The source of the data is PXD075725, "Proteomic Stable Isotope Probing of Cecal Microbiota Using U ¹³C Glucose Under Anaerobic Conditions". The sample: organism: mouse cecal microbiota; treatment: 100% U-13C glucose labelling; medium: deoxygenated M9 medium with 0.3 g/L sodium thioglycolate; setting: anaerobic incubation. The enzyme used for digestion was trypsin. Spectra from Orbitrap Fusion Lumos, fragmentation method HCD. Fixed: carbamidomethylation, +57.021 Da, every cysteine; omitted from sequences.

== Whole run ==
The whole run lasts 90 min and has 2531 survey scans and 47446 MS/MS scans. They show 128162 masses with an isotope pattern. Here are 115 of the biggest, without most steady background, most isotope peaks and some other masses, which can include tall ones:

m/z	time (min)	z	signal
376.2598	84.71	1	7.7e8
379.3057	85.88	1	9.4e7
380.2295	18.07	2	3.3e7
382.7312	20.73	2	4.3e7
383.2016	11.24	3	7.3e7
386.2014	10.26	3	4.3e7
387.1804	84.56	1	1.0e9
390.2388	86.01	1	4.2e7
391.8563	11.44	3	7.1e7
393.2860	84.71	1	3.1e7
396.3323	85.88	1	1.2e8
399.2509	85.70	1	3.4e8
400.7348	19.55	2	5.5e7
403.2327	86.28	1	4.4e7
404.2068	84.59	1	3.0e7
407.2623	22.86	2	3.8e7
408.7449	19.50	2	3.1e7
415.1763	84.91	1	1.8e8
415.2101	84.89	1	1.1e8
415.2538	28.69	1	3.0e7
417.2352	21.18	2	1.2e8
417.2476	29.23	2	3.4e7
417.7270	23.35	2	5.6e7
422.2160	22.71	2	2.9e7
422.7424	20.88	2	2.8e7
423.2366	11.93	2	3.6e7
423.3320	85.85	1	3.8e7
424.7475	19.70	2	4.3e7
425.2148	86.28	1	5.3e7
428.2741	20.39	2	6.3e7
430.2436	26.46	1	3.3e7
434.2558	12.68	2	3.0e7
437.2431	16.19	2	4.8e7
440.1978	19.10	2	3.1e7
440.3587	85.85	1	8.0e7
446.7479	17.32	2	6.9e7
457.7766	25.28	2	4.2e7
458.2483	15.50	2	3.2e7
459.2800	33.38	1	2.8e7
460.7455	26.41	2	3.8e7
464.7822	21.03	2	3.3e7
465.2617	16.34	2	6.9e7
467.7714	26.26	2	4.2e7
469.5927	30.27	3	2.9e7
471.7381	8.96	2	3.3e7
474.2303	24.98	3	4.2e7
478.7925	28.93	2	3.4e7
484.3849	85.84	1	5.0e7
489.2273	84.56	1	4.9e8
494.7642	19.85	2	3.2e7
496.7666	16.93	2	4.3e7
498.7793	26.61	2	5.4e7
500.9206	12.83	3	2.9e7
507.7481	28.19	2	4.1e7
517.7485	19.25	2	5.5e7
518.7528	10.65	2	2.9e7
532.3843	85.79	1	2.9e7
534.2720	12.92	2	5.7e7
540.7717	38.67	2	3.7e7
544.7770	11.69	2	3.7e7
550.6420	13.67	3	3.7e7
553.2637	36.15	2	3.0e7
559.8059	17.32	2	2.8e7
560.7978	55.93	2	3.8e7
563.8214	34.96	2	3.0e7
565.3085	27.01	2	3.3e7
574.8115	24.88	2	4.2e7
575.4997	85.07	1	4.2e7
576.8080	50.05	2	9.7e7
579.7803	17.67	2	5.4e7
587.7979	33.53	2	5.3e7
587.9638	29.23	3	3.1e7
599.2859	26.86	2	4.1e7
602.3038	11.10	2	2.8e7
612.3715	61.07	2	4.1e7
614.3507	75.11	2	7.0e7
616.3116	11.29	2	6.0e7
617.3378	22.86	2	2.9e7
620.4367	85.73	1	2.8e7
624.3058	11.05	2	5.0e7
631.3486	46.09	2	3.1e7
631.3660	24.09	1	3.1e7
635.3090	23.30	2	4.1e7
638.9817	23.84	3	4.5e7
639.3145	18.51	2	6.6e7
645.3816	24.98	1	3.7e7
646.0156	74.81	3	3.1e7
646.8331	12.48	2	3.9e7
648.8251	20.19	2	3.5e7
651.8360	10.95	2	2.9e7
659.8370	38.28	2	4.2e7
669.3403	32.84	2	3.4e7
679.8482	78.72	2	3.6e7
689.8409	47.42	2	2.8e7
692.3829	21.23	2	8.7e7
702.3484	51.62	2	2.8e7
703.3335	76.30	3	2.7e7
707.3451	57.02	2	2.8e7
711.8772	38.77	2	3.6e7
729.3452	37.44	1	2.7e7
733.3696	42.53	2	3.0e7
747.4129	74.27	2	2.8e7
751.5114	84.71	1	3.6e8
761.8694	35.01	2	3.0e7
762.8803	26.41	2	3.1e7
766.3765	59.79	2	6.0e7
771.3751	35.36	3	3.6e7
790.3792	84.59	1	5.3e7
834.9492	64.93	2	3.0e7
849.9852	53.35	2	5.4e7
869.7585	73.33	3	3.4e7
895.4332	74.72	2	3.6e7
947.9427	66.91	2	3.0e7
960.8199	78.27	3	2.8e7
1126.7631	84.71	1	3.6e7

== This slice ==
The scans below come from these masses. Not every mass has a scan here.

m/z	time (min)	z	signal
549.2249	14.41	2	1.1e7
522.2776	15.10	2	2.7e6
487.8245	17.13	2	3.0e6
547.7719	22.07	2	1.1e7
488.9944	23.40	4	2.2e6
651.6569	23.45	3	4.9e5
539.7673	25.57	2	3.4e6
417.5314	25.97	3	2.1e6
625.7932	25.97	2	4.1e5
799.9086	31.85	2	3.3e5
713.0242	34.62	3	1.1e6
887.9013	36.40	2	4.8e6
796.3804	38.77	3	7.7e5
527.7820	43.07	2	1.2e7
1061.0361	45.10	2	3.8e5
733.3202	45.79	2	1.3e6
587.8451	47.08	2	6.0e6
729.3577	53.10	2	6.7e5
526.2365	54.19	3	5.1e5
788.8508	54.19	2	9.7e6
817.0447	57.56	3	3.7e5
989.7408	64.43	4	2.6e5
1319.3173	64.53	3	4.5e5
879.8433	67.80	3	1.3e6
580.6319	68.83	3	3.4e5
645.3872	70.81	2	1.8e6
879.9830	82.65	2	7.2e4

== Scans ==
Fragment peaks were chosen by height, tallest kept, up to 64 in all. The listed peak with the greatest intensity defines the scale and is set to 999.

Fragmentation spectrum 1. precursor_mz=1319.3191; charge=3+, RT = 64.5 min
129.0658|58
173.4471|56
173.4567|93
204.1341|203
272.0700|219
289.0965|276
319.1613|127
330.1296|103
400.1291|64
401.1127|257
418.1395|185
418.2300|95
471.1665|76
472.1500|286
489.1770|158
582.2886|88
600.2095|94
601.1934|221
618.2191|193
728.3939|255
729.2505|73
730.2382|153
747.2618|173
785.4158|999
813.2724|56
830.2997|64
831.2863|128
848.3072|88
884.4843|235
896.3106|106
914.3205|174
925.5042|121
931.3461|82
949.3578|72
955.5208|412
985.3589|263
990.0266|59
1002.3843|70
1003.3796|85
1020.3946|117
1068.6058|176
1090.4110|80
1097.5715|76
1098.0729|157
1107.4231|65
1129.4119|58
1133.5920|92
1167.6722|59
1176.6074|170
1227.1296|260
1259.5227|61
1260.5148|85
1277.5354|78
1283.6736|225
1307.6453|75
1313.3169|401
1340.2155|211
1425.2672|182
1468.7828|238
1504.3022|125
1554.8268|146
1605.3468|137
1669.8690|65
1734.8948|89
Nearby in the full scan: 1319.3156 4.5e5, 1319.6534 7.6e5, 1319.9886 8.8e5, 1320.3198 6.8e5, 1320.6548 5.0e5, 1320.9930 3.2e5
Assigned peaks: y9 785.4158, y11 955.5208, p-H2O+++ 1313.3169, b4-NH3 472.1500, b2 289.0965, y25++ 1227.1296, b3-NH3 401.1127, y8 728.3939, y30++ 1468.7828, y10 884.4843, y26++ 1283.6736, b5-NH3 601.1934, b2-NH3 272.0700, y27++ 1340.2155, y2 204.1341, b5 618.2191, b3 418.1395, y29++ 1425.2672, y12 1068.6058, b6 747.2618, y24++ 1176.6074, b4 489.1770, y22++ 13C 1098.0729, b6-NH3 730.2382, y32++ 1554.8268, y33++ 1605.3468, b7-NH3 831.2863, y3 319.1613, y31++ 1504.3022, y19++ 925.5042, b9 1020.3946, EAE internal 330.1296, y4 418.2300, b5-H2O 600.2095, b7 848.3072, b9-H2O 13C 1003.3796, b12-NH3 1260.5148, b8-H2O 931.3461, b12 1277.5354, y22++ 1097.5715, b4-H2O 471.1665, b6-H2O 729.2505, b8 949.3578, b9-H2O 1002.3843, b10 1107.4231, y34++ 1669.8690, b3-H2O 400.1291, b7-H2O 830.2997, b12-H2O 1259.5227, y20++ 990.0266, y13 1167.6722
Putative peptide: QCEAEETTASGIILTSASQEKPQEAEVIAVGPGGVVDGK
Match probability: 99%
Also possible: none close

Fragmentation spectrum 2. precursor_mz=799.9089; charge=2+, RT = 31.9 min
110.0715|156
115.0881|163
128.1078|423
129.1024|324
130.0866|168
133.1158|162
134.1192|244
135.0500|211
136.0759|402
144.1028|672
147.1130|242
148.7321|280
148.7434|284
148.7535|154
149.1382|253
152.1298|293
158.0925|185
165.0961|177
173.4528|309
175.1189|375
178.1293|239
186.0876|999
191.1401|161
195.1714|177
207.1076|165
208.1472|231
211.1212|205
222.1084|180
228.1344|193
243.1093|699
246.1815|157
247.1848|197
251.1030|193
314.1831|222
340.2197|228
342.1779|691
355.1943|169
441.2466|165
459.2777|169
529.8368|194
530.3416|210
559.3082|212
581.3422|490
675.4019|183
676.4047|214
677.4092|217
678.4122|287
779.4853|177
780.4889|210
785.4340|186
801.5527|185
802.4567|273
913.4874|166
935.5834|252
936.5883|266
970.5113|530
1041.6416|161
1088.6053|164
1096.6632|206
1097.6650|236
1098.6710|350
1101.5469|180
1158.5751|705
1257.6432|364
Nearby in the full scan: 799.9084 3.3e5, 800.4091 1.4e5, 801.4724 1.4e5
Assigned peaks: b2 186.0876, y12 1158.5751, b3 243.1093, b4 342.1779, y10 970.5113, y5 581.3422, y13 1257.6432, y1-H2O 129.1024, y1 147.1130, a4 314.1831, AGV internal 228.1344, y7 785.4340, a2 158.0925, y11 1101.5469, y1-NH3 130.0866, y9 913.4874, b5 441.2466, y2 246.1815, Imm-H 110.0715
Putative peptide: NAGVVGMGGAGFPTHVK
Match probability: 99%
Also possible: none close

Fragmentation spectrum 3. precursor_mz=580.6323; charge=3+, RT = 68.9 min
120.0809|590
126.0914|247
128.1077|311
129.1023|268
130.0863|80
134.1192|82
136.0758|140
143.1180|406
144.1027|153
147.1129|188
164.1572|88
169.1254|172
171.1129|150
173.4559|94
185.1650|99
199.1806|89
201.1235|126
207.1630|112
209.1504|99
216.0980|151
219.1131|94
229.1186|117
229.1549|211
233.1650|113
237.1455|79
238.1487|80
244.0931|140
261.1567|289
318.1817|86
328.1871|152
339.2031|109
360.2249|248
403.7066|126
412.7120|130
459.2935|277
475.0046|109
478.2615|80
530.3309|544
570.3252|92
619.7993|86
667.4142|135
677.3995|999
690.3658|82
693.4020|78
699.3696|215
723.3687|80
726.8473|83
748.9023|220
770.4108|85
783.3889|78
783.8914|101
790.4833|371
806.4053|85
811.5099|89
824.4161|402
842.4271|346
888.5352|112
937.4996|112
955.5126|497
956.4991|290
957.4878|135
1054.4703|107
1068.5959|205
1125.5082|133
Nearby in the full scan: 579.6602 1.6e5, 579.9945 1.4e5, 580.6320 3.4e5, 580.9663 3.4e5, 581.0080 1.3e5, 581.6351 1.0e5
Assigned peaks: y9 955.5126, y1-H2O 129.1023, y14++ 748.9023, y13++ 699.3696, y10 1068.5959, y1 147.1129, a2 216.0980, b2 244.0931, y4-NH3++ 201.1235, y11++ 570.3252, y13-H2O++ 690.3658, y1-NH3 130.0863, y9++ 478.2615
Putative peptide: NEVEEAIAHVETLTGK
Match probability: 90%
Also possible: none close

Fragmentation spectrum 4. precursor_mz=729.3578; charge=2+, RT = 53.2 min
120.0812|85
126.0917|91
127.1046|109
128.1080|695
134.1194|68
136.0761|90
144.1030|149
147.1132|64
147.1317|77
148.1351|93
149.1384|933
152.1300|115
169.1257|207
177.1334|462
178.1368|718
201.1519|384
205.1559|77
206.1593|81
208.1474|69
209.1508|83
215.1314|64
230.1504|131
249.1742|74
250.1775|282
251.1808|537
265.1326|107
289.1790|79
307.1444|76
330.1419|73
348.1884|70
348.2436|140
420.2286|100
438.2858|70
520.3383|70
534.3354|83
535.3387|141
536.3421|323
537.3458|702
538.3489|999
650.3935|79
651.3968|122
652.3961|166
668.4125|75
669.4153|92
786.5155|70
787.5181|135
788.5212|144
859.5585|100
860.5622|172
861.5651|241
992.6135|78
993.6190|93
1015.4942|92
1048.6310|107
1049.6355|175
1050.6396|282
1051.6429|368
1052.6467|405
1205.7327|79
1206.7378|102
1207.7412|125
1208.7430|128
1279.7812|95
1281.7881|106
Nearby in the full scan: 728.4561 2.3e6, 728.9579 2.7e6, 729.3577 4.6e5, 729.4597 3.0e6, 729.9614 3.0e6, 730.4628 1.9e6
Assigned peaks: y3 420.2286, y8 1015.4942, Imm-Y 136.0761, Imm-F 120.0812, y2 307.1444, b3 330.1419, y1 147.1132
Putative peptide: SNQIFLDGYICK
Match probability: 90%
Also possible: none close

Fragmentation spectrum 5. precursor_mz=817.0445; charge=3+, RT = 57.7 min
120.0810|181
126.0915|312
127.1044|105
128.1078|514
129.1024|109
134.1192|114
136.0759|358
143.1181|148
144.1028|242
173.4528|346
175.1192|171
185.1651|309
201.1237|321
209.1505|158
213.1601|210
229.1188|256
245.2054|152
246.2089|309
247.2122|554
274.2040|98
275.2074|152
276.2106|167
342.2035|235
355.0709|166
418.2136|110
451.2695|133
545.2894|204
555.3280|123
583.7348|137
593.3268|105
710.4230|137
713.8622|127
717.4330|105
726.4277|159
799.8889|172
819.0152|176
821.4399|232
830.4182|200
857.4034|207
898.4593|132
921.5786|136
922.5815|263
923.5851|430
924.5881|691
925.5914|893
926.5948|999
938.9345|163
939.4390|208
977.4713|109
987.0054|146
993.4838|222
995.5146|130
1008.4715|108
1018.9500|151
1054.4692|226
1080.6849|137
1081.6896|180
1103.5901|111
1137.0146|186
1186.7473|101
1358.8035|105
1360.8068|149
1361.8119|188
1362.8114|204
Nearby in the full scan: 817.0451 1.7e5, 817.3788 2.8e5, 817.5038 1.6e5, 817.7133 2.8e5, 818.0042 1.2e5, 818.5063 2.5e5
Assigned peaks: Imm-Y 136.0759, a2 201.1237, b2 229.1188, b3 342.2035, y19++ 1054.4692, y17++ 13C 939.4390, y16++ 857.4034, Imm-F 120.0810, y15++ 799.8889, y1 175.1192, y17++ 938.9345, y6 726.4277, y18++ 1018.9500, y13++ 713.8622
Putative peptide: DLIACYDGN[Deamidated]GSNFGTHPQNVLR
Match probability: 85%
Also possible: none close

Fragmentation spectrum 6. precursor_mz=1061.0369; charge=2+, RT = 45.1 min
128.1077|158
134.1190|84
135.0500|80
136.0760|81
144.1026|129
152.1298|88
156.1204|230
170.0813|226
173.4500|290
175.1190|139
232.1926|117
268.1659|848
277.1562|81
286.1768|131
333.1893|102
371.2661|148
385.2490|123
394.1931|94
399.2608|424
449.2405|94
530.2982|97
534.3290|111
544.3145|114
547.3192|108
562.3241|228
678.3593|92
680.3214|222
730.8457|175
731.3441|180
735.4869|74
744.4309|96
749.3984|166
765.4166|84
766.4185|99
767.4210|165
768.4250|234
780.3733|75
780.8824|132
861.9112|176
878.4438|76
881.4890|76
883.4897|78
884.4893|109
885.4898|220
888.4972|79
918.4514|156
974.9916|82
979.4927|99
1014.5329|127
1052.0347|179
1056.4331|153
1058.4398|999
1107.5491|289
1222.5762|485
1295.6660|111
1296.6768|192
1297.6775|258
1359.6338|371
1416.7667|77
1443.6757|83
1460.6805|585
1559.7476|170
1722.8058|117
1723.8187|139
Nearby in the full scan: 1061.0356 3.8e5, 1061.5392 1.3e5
Assigned peaks: b3-H2O 268.1659, y13 1460.6805, y11 1222.5762, b4 399.2608, y12 1359.6338, y10 1107.5491, b5 562.3241, y12++ 680.3214, y13++ 13C 731.3441, p-H2O++ 1052.0347, y15++ 861.9112, y13++ 730.8457, y14 1559.7476, y7 749.3984, y16++ 918.4514, a4 371.2661, y15 13C 1723.8187, y1 175.1190, b3 286.1768, b9 1014.5329, y15 1722.8058, b5-H2O 544.3145, a5 534.3290, y5 547.3192, y3 333.1893, y9 979.4927, y5-NH3 530.2982, b7-H2O 744.4309, y6 678.3593, y17++ 974.9916, IY internal 277.1562, Imm-Y 136.0760, b8-H2O 881.4890, y8 878.4438, y14++ 780.3733
Putative peptide: ATIIYVTHDQTEAMTLGTR
Match probability: 99%
Also possible: none close

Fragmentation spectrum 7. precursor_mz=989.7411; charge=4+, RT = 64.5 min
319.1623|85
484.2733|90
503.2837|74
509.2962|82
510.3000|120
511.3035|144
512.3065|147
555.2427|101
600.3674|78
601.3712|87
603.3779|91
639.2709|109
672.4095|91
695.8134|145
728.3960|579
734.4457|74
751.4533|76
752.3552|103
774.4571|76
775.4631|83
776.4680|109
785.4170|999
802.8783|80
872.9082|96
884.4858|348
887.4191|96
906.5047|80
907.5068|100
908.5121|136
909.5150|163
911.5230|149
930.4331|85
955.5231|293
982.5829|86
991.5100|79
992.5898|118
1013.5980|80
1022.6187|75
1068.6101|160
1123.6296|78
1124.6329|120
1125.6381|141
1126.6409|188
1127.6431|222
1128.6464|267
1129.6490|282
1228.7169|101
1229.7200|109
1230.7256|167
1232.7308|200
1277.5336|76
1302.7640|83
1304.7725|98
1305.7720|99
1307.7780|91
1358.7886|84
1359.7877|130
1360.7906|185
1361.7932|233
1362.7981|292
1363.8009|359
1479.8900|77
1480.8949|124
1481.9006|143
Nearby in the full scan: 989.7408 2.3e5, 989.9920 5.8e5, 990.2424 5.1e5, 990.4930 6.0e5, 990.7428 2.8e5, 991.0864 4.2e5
Same neutral mass as scan 1, at another charge and at about the same time. Shared peaks include that scan's b12, y3, y8, y9, y10, y11 and y12.
Assigned peaks: y9 785.4170, y8 728.3960, y10 884.4858, y11 955.5231, y12 1068.6101, PQEAE internal 555.2427, y3 319.1623, b12 1277.5336
Putative peptide: QCEAEETTASGIILTSASQEKPQEAEVIAVGPGGVVDGK
Match probability: 60%
Also possible: none close

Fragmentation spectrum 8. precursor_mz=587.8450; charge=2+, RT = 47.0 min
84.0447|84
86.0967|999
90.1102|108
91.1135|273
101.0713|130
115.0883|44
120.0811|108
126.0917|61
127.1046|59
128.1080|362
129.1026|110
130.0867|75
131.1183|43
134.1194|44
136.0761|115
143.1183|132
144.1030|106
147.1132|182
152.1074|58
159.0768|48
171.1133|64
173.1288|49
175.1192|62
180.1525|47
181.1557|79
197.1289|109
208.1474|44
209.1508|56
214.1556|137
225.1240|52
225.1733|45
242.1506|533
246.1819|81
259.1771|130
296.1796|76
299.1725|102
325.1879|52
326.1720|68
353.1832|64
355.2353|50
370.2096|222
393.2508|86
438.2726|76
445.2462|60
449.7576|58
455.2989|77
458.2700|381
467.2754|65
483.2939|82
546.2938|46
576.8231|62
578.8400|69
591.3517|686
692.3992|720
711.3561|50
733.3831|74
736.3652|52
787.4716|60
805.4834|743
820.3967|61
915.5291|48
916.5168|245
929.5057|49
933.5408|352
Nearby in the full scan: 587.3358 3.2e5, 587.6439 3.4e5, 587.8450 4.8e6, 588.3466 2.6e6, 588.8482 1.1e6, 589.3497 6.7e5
Assigned peaks: Imm-L/I 86.0967, y7 805.4834, y6 692.3992, y5 591.3517, b3 242.1506, y8-H2O++ 458.2700, y8 933.5408, y8-NH3 916.5168, b4 370.2096, y1 147.1132, a3 214.1556, GI-CO internal 143.1183, a2 101.0713, y1-H2O 129.1026, Imm-F 120.0811, GIQ internal 299.1725, y3 393.2508, Imm-Q-NH3 84.0447, b5 483.2939, y2 246.1819, a5 455.2989, y5++ 296.1796, y1-NH3 130.0867, p-H2O++ 578.8400, y8++ 467.2754, GI internal 171.1133, b4-NH3 353.1832, PTFV internal 445.2462, y7-H2O 787.4716, IQL internal 355.2353, b9 929.5057, y8-H2O 915.5291
Putative peptide: AGIQLTPTFVK
Match probability: 99%
Also possible: none close

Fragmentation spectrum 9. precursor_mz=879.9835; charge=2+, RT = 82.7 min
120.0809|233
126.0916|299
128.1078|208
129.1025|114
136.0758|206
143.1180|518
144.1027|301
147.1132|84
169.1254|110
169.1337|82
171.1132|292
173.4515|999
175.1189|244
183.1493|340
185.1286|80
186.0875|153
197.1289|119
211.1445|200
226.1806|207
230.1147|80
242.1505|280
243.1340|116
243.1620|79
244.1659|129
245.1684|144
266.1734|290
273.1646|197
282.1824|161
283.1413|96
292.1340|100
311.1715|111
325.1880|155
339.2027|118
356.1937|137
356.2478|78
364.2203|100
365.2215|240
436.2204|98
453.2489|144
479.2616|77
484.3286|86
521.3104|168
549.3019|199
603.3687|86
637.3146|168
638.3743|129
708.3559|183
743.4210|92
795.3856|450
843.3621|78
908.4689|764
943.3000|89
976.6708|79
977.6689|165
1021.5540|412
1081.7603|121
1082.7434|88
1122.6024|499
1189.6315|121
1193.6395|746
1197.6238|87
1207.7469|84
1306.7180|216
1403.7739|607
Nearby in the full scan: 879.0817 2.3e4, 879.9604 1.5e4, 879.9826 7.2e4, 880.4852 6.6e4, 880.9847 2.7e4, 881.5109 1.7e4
Assigned peaks: y8 908.4689, y11 1193.6395, y13 1403.7739, a2 143.1180, y10 1122.6024, y7 795.3856, y9 1021.5540, PI-CO internal 183.1493, b2 171.1132, b3 242.1505, y1 175.1189, y12 1306.7180, PI internal 211.1445, b6-NH3 549.3019, y6 708.3559, y5 637.3146, PIA internal 282.1824, NPI internal 325.1880, AN internal 186.0875, b5 453.2489, b4 356.1937, b5-NH3 436.2204, ANP internal 283.1413, SAA internal 230.1147, IA internal 185.1286
Putative peptide: GIANPIATILSAAMM[Oxidation]LR
Match probability: 50%
Also possible: GIANPIATILSAAM[Oxidation]MLR 50%
The doubt is over which residue is modified.

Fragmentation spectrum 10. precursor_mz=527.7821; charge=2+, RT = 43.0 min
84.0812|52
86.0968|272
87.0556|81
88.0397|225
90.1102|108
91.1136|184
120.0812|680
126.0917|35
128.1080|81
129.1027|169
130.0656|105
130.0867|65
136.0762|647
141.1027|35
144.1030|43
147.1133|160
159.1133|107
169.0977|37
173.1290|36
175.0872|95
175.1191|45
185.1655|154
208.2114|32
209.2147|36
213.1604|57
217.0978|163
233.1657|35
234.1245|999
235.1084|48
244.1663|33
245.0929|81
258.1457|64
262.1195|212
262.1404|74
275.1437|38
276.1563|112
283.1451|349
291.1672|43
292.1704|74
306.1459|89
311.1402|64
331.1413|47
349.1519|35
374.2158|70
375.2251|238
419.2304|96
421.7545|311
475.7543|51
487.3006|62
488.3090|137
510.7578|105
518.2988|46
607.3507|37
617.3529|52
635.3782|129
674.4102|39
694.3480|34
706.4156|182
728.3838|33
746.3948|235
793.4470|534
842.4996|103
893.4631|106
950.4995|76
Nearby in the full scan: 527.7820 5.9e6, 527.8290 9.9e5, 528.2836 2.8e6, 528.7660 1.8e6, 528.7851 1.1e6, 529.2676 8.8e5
Assigned peaks: a2 234.1245, Imm-F 120.0812, y7 793.4470, Imm-L/I 86.0968, y3 375.2251, b2 262.1195, y6 706.4156, y1-H2O 129.1027, FS-H2O internal 217.0978, y1 147.1133, IV-CO internal 185.1655, y4 488.3090, y5 635.3782, y2 276.1563, SAFI internal 419.2304, FSA internal 306.1459, a1 87.0556, b2-NH3 245.0929, y1-NH3 130.0867, y2-H2O 258.1457, IV internal 213.1604, Imm-K-NH3 84.0812, FS internal 235.1084, b3-H2O 331.1413, b3 349.1519
Putative peptide: NFSAFIVEK
Match probability: 99%
Also possible: none close

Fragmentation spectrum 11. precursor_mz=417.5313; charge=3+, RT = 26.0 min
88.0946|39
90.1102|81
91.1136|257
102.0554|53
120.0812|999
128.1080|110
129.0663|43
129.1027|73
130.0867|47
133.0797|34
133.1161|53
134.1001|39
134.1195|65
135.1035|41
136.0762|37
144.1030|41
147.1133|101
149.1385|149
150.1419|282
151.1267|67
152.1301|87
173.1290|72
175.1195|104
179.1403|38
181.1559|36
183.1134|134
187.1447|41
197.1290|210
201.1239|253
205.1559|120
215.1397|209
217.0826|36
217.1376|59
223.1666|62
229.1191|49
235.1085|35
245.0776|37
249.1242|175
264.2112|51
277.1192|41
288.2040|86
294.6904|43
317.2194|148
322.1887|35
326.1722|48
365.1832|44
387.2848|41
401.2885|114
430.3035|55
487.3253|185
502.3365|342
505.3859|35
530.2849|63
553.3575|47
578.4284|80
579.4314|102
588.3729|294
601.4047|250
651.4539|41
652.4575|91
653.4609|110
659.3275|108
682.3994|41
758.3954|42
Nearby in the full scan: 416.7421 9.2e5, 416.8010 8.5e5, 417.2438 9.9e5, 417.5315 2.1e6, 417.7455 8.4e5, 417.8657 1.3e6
Assigned peaks: Imm-F 120.0812, y5 659.3275, y1 175.1195, y4 530.2849, Imm-E 102.0554, y6 758.3954, y2 322.1887, a2 235.1085
Putative peptide: FDETVEAHFR
Match probability: 98%
Also possible: none close

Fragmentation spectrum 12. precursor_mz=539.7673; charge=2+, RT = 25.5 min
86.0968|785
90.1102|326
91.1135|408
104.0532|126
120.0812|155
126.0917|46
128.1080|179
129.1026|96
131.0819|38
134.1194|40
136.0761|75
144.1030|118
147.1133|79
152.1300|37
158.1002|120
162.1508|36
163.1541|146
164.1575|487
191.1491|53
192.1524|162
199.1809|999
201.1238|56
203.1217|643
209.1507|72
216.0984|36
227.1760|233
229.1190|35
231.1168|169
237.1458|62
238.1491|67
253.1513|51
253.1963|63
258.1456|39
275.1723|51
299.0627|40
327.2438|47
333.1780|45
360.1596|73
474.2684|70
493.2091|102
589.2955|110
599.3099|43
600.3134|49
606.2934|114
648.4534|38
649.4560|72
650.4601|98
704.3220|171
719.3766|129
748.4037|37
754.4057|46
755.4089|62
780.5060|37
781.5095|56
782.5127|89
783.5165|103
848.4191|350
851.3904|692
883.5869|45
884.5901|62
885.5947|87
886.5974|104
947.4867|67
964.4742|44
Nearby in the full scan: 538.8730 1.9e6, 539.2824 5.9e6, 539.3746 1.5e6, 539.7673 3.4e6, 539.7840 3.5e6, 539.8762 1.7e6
Assigned peaks: Imm-L/I 86.0968, a2 203.1217, y7 848.4191, b2 231.1168, y6 719.3766, Imm-M 104.0532, y5 606.2934, y4 493.2091, y1-H2O 129.1026, y1 147.1133, b3 360.1596, y8 947.4867, y3 333.1780, y2-H2O 258.1456
Putative peptide: MVEIICGEK
Match probability: 99%
Also possible: none close
Likely interfering peptide: LIFDDAQQK [z=2] - b2 227.1760, y2 275.1723, y4 474.2684, y5 589.2955, y6 704.3220, y7 851.3904, y8 964.4742

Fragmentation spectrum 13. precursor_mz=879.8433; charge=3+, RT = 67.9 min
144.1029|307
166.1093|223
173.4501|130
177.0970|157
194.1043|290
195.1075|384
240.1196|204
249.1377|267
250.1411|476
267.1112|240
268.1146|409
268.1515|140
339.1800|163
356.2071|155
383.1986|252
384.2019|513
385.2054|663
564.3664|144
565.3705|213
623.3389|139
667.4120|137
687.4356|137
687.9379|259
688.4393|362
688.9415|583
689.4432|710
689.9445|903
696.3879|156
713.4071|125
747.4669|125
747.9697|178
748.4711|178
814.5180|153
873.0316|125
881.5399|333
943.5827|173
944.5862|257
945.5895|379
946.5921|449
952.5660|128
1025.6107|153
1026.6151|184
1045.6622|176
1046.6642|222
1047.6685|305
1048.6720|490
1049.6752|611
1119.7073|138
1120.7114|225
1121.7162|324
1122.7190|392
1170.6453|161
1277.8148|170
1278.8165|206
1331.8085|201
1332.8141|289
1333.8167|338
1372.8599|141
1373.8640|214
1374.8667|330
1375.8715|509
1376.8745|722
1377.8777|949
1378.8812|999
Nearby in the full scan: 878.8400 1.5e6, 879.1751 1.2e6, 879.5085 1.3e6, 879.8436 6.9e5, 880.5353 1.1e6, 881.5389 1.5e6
Assigned peaks: no assignments
Putative peptide: no reliable match

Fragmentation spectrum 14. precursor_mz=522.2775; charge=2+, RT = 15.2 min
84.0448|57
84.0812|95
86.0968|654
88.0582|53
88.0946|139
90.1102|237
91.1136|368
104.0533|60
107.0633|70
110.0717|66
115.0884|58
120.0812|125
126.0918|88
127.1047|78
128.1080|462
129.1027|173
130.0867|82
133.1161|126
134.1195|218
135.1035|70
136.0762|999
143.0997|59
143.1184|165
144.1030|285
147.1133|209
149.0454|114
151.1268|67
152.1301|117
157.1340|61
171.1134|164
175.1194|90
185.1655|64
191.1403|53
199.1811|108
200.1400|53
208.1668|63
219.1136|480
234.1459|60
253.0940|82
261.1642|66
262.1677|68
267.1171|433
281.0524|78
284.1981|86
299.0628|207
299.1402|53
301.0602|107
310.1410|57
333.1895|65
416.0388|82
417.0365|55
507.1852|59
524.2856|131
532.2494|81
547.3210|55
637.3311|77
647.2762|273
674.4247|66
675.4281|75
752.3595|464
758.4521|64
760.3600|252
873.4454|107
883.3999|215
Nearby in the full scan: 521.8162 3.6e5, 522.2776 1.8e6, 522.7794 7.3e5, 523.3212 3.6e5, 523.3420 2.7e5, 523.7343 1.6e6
Assigned peaks: Imm-L/I 86.0968, y5 647.2762, y6 760.3600, a2 143.1184, b2 171.1134, y7 873.4454, y1 175.1194, b3 284.1981, y4 532.2494, Imm-E-H2O 84.0448
Putative peptide: AVLIDENNR
Match probability: 75%
Also possible: none close

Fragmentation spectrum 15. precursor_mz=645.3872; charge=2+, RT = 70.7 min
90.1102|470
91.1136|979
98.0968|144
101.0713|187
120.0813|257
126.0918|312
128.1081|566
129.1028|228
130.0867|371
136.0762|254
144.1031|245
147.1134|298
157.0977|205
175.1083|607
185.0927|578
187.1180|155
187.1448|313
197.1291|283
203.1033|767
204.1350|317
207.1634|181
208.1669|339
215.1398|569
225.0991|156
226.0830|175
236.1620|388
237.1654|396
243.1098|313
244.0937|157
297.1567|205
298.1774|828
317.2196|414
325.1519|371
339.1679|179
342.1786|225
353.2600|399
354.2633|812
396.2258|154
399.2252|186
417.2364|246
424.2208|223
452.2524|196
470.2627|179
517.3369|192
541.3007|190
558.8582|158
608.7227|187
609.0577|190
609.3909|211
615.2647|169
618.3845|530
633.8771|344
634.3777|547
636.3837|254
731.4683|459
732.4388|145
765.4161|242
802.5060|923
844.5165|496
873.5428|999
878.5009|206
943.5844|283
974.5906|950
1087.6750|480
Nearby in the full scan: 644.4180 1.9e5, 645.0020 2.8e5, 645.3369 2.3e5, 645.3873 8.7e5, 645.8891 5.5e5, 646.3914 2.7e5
Assigned peaks: y9 873.5428, y10 974.5906, y8 802.5060, b3-H2O 298.1774, b2 203.1033, a2 175.1083, b2-H2O 185.0927, TL internal 215.1398, y6 618.3845, y11 1087.6750, y7 731.4683, y3 317.2196, y1-NH3 130.0867, y2 204.1350, TL-CO internal 187.1448, y1 147.1134, TL-H2O internal 197.1291, p-H2O++ 636.3837, b4 417.2364, y1-H2O 129.1028, y5 517.3369, b6-H2O 541.3007, b4-H2O 399.2252, b5-H2O 470.2627
Putative peptide: TTLTAAITTVLGK
Match probability: 99%
Also possible: none close

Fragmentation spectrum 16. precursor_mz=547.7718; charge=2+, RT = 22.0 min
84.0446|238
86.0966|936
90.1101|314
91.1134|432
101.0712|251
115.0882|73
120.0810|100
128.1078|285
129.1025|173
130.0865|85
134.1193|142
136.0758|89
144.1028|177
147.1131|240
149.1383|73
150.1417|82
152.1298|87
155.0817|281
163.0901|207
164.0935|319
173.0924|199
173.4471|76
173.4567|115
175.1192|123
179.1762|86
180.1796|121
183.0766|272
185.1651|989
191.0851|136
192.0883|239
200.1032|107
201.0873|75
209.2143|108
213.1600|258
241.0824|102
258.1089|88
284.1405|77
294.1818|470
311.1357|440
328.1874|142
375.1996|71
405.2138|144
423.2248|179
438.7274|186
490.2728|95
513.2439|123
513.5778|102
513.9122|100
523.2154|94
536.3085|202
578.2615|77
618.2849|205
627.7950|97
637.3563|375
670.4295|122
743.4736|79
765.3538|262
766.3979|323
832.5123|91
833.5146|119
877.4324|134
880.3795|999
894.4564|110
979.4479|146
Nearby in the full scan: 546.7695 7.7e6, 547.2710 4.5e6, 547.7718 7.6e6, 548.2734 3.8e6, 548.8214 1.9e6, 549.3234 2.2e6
Assigned peaks: Imm-L/I 86.0966, y2 294.1818, b3-H2O 311.1357, y5 637.3563, y6 766.3979, b2-H2O 183.0766, Imm-Q 101.0712, y1 147.1131, Imm-E-H2O 84.0446, y4 536.3085, a2 173.0924, y7-H2O++ 438.7274, y3 423.2248, y1-H2O 129.1025, y3-H2O 405.2138, y7-NH3 877.4324, y7 894.4564, Imm-F 120.0810, y1-NH3 130.0865, b2 201.0873
Putative peptide: EAQETLEFK
Match probability: 99%
Also possible: none close

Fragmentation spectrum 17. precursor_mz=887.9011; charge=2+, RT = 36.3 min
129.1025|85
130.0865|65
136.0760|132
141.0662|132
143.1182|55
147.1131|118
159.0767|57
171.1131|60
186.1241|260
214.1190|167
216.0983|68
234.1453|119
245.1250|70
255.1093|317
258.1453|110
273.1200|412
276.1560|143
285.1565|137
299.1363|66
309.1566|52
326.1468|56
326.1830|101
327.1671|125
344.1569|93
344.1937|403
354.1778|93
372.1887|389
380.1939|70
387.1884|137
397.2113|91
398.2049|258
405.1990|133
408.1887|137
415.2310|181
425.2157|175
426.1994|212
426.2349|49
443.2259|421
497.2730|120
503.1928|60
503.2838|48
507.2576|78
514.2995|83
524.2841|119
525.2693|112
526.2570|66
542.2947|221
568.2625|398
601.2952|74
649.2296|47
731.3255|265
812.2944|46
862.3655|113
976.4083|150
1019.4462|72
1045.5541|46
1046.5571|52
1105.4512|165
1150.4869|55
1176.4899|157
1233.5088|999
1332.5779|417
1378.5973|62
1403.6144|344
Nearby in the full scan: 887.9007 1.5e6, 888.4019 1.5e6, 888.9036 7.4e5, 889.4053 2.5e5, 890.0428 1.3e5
Assigned peaks: y10 1233.5088, b5 443.2259, y11 1332.5779, b3 273.1200, a4 344.1937, b4 372.1887, y12 1403.6144, b3-H2O 255.1093, NV-CO internal 186.1241, b6 542.2947, b5-NH3 426.1994, a5 415.2310, b5-H2O 425.2157, NV internal 214.1190, y8 1105.4512, y9 1176.4899, y7 976.4083, y2 276.1560, y3-H2O 387.1884, NVA internal 285.1565, y3 405.1990, b2-H2O 141.0662, Imm-Y 136.0760, b6-H2O 524.2841, y1 147.1131, y6 862.3655, b6-NH3 525.2693, y2-H2O 258.1453, b4-H2O 354.1778, y1-H2O 129.1025, a6 514.2995, a3 245.1250, TN internal 216.0983, y1-NH3 130.0865, VA internal 171.1131, b2 159.0767, VA-CO internal 143.1182
Putative peptide: GTNVAVGAENM[Oxidation]YFEEK
Match probability: 98%
Also possible: none close

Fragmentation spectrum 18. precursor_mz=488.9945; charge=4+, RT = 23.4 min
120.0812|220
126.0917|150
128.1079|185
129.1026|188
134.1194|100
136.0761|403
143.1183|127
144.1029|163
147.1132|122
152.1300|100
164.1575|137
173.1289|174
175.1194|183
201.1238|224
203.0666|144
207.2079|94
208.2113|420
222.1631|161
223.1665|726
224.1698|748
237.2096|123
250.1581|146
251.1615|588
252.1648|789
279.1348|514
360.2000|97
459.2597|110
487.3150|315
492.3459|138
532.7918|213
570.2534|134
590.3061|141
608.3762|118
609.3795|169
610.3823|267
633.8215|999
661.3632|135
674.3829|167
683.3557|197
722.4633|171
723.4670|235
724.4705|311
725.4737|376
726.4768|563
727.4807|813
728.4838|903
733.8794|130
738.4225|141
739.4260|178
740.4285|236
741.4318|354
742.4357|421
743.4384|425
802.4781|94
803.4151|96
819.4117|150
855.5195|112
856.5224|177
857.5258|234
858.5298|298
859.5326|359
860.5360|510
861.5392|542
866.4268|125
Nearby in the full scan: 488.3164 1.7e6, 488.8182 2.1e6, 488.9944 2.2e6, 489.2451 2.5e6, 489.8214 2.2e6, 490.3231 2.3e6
Assigned peaks: y10++ 633.8215, b2 201.1238, Imm-F 120.0812, y8++ 532.7918, y11++ 683.3557, y1 175.1194, a2 173.1289, y5 674.3829, y14++ 819.4117, y9++ 590.3061, b6-H2O 570.2534, y12++ 733.8794, y7++ 459.2597, y6 802.4781
Putative peptide: ISDGNTVSDFDKEEIKR
Match probability: 99%
Also possible: none close

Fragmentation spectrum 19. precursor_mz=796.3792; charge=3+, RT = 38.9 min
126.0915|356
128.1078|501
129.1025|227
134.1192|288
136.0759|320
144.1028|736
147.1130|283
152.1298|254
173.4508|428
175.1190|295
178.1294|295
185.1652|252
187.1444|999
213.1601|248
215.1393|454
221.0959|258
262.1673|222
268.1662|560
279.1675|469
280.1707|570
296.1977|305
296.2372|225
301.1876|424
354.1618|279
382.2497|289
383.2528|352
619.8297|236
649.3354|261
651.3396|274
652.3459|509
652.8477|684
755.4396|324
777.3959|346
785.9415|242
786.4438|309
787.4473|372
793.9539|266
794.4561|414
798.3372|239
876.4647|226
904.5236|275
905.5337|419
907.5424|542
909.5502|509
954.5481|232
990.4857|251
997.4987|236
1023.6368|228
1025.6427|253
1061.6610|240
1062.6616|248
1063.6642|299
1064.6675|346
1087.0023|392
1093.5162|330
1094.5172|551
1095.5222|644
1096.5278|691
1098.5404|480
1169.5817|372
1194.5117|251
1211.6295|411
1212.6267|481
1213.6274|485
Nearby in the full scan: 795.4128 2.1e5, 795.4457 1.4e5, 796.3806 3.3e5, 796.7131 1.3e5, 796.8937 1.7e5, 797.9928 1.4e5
Assigned peaks: a2 187.1444, y12++ 13C 652.8477, y12++ 652.3459, b2 215.1393, a3 301.1876, y19++ 1087.0023, y7 777.3959, y1 147.1130, y6 649.3354, y1-H2O 129.1025, y8 876.4647
Putative peptide: TLNCQGCHIEALNVQGCTALK
Match probability: 90%
Also possible: none close

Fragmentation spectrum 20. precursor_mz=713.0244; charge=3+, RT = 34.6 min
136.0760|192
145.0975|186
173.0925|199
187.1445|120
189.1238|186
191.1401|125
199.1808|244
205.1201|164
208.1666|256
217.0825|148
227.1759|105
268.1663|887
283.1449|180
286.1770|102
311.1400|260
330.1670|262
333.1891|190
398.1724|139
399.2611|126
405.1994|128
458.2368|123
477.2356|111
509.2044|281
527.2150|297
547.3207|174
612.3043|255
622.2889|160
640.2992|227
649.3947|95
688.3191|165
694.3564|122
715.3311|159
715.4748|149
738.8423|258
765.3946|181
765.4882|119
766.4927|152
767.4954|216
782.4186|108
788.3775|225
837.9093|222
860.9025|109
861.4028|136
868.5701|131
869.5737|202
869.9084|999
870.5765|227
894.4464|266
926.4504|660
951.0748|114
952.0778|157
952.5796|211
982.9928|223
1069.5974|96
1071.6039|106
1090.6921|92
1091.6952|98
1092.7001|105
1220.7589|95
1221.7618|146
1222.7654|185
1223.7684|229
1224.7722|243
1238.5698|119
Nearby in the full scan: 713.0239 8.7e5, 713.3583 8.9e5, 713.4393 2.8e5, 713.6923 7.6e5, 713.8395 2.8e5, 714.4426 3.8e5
Relative to scan 6, the neutral mass is about 15.99 Da heavier. Recurring here: that scan's b3, b4, y3 and y5. Moved by the same mass, divided by the ion's charge: scan 6's y6 to 694.3564, y7 to 765.3946, y11 to 1238.5698, y12++ to 688.3191, y13++ to 738.8423.
Assigned peaks: y15++ 869.9084, b3-H2O 268.1663, y16++ 926.4504, y16-CH4SO++ 894.4464, y13++ 738.8423, II-CO internal 199.1808, y14++ 788.3775, y17++ 982.9928, y15-CH4SO++ 837.9093, b2 173.0925, Imm-Y 136.0760, y3 333.1891, a2 145.0975, y7 765.3946, y5 547.3207, y12++ 688.3191, y15-NH3++ 861.4028, b4 399.2611, y6 694.3564, y11 1238.5698, y15-H2O++ 860.9025, II internal 227.1759, b3 286.1770
Putative peptide: ATIIYVTHDQTEAM[Oxidation]TLGTR
Match probability: 99%
Also possible: none close

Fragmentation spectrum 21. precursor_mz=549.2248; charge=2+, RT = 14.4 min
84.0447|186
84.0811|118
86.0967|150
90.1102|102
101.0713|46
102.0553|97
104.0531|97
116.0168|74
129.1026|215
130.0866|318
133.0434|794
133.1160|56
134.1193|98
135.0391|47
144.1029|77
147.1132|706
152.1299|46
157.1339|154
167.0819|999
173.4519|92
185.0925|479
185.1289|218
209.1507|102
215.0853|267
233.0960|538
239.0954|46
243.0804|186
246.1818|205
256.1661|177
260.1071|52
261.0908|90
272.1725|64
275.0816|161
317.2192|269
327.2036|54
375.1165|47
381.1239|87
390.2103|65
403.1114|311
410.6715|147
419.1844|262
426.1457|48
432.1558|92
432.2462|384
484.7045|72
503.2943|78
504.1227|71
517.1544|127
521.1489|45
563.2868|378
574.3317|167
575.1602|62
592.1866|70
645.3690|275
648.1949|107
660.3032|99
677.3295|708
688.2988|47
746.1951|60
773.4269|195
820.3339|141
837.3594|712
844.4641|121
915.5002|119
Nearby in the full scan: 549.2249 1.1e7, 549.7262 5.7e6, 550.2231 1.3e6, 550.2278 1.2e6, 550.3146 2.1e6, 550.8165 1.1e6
Assigned peaks: Imm-C(cam) 133.0434, y7 837.3594, y6 677.3295, y1 147.1132, a2 233.0960, y4 432.2462, y5 563.2868, y1-NH3 130.0866, b3-H2O 403.1114, y3 317.2192, y7++ 419.1844, y1-H2O 129.1026, y2 246.1818, Imm-E-H2O 84.0447, b2-H2O 243.0804, CN internal 275.0816, y7-NH3++ 410.6715, y7-NH3 820.3339, b4-H2O 517.1544, Imm-K-NH3 84.0811, b5-H2O 648.1949, y6-NH3 660.3032, a1 102.0553, Imm-M 104.0531, NMDA internal 432.1558, b2 261.0908, y8++ 484.7045, CNMD internal 521.1489
Putative peptide: EMCNMDAVK
Match probability: 99%
Also possible: none close

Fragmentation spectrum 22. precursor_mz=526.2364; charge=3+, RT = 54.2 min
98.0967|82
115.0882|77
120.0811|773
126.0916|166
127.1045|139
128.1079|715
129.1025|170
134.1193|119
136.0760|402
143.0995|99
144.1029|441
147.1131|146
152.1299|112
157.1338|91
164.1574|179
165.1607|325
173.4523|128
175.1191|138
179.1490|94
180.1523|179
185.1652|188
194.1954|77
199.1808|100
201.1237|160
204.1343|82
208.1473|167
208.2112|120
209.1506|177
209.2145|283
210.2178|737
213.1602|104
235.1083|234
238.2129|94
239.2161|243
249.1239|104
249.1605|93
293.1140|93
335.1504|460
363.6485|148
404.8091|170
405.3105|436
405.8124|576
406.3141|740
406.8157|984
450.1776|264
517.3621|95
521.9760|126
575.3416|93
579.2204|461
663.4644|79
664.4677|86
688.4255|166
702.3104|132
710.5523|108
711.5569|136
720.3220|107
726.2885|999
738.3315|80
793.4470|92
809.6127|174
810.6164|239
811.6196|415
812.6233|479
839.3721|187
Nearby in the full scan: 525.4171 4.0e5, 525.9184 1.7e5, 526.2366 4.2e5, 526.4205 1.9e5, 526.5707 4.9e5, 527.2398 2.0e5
Assigned peaks: y5 726.2885, Imm-F 120.0811, y4 579.2204, y2 335.1504, Imm-Y 136.0760, y3 450.1776, y6 839.3721, y5++ 363.6485, y1 175.1191, b7-H2O 720.3220, b7 738.3315
Putative peptide: GSSTYELIFEDCR
Match probability: 99%
Also possible: none close

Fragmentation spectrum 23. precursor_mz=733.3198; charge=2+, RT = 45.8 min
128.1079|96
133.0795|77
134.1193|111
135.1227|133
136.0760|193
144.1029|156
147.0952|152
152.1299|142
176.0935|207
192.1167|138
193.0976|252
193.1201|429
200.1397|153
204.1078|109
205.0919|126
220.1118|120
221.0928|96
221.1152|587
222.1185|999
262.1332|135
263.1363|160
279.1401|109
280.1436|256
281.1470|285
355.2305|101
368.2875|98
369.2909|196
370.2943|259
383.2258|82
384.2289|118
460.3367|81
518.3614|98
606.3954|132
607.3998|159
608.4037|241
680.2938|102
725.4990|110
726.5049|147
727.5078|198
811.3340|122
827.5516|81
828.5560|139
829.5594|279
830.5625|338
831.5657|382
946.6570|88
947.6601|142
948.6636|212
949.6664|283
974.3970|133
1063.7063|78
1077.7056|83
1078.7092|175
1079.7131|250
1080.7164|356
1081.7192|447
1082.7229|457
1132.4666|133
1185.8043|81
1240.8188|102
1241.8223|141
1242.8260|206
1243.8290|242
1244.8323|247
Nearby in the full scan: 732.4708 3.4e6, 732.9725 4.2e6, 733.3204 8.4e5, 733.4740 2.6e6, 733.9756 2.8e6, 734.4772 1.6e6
Assigned peaks: a2 193.0976, Imm-Y 136.0760, y10 1132.4666, y8 974.3970, y7 811.3340, y6 680.2938, b2 221.0928
Putative peptide: GYISAYMATDMDK
Match probability: 90%
Also possible: none close

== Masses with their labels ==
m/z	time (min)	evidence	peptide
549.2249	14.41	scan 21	EMCNMDAVK
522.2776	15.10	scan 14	AVLIDENNR (uncertain)
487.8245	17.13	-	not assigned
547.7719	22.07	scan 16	EAQETLEFK
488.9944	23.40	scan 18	ISDGNTVSDFDKEEIKR
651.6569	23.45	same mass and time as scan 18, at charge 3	ISDGNTVSDFDKEEIKR
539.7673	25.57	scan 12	MVEIICGEK
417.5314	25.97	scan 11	FDETVEAHFR
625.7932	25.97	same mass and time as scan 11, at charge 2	FDETVEAHFR
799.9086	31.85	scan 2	NAGVVGMGGAGFPTHVK
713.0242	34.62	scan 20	ATIIYVTHDQTEAM[Oxidation]TLGTR
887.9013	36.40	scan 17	GTNVAVGAENM[Oxidation]YFEEK
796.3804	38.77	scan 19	TLNCQGCHIEALNVQGCTALK
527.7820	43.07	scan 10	NFSAFIVEK
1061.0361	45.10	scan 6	ATIIYVTHDQTEAMTLGTR
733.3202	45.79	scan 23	GYISAYMATDMDK
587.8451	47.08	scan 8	AGIQLTPTFVK
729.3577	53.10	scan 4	SNQIFLDGYICK
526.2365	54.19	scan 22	GSSTYELIFEDCR
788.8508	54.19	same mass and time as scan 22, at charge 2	GSSTYELIFEDCR
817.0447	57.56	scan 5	DLIACYDGN[Deamidated]GSNFGTHPQNVLR
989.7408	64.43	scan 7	QCEAEETTASGIILTSASQEKPQEAEVIAVGPGGVVDGK (uncertain)
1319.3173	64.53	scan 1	QCEAEETTASGIILTSASQEKPQEAEVIAVGPGGVVDGK
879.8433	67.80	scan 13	not assigned
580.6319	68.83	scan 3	NEVEEAIAHVETLTGK
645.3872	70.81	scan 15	TTLTAAITTVLGK
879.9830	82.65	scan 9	GIANPIATILSAAMM[Oxidation]LR (site uncertain)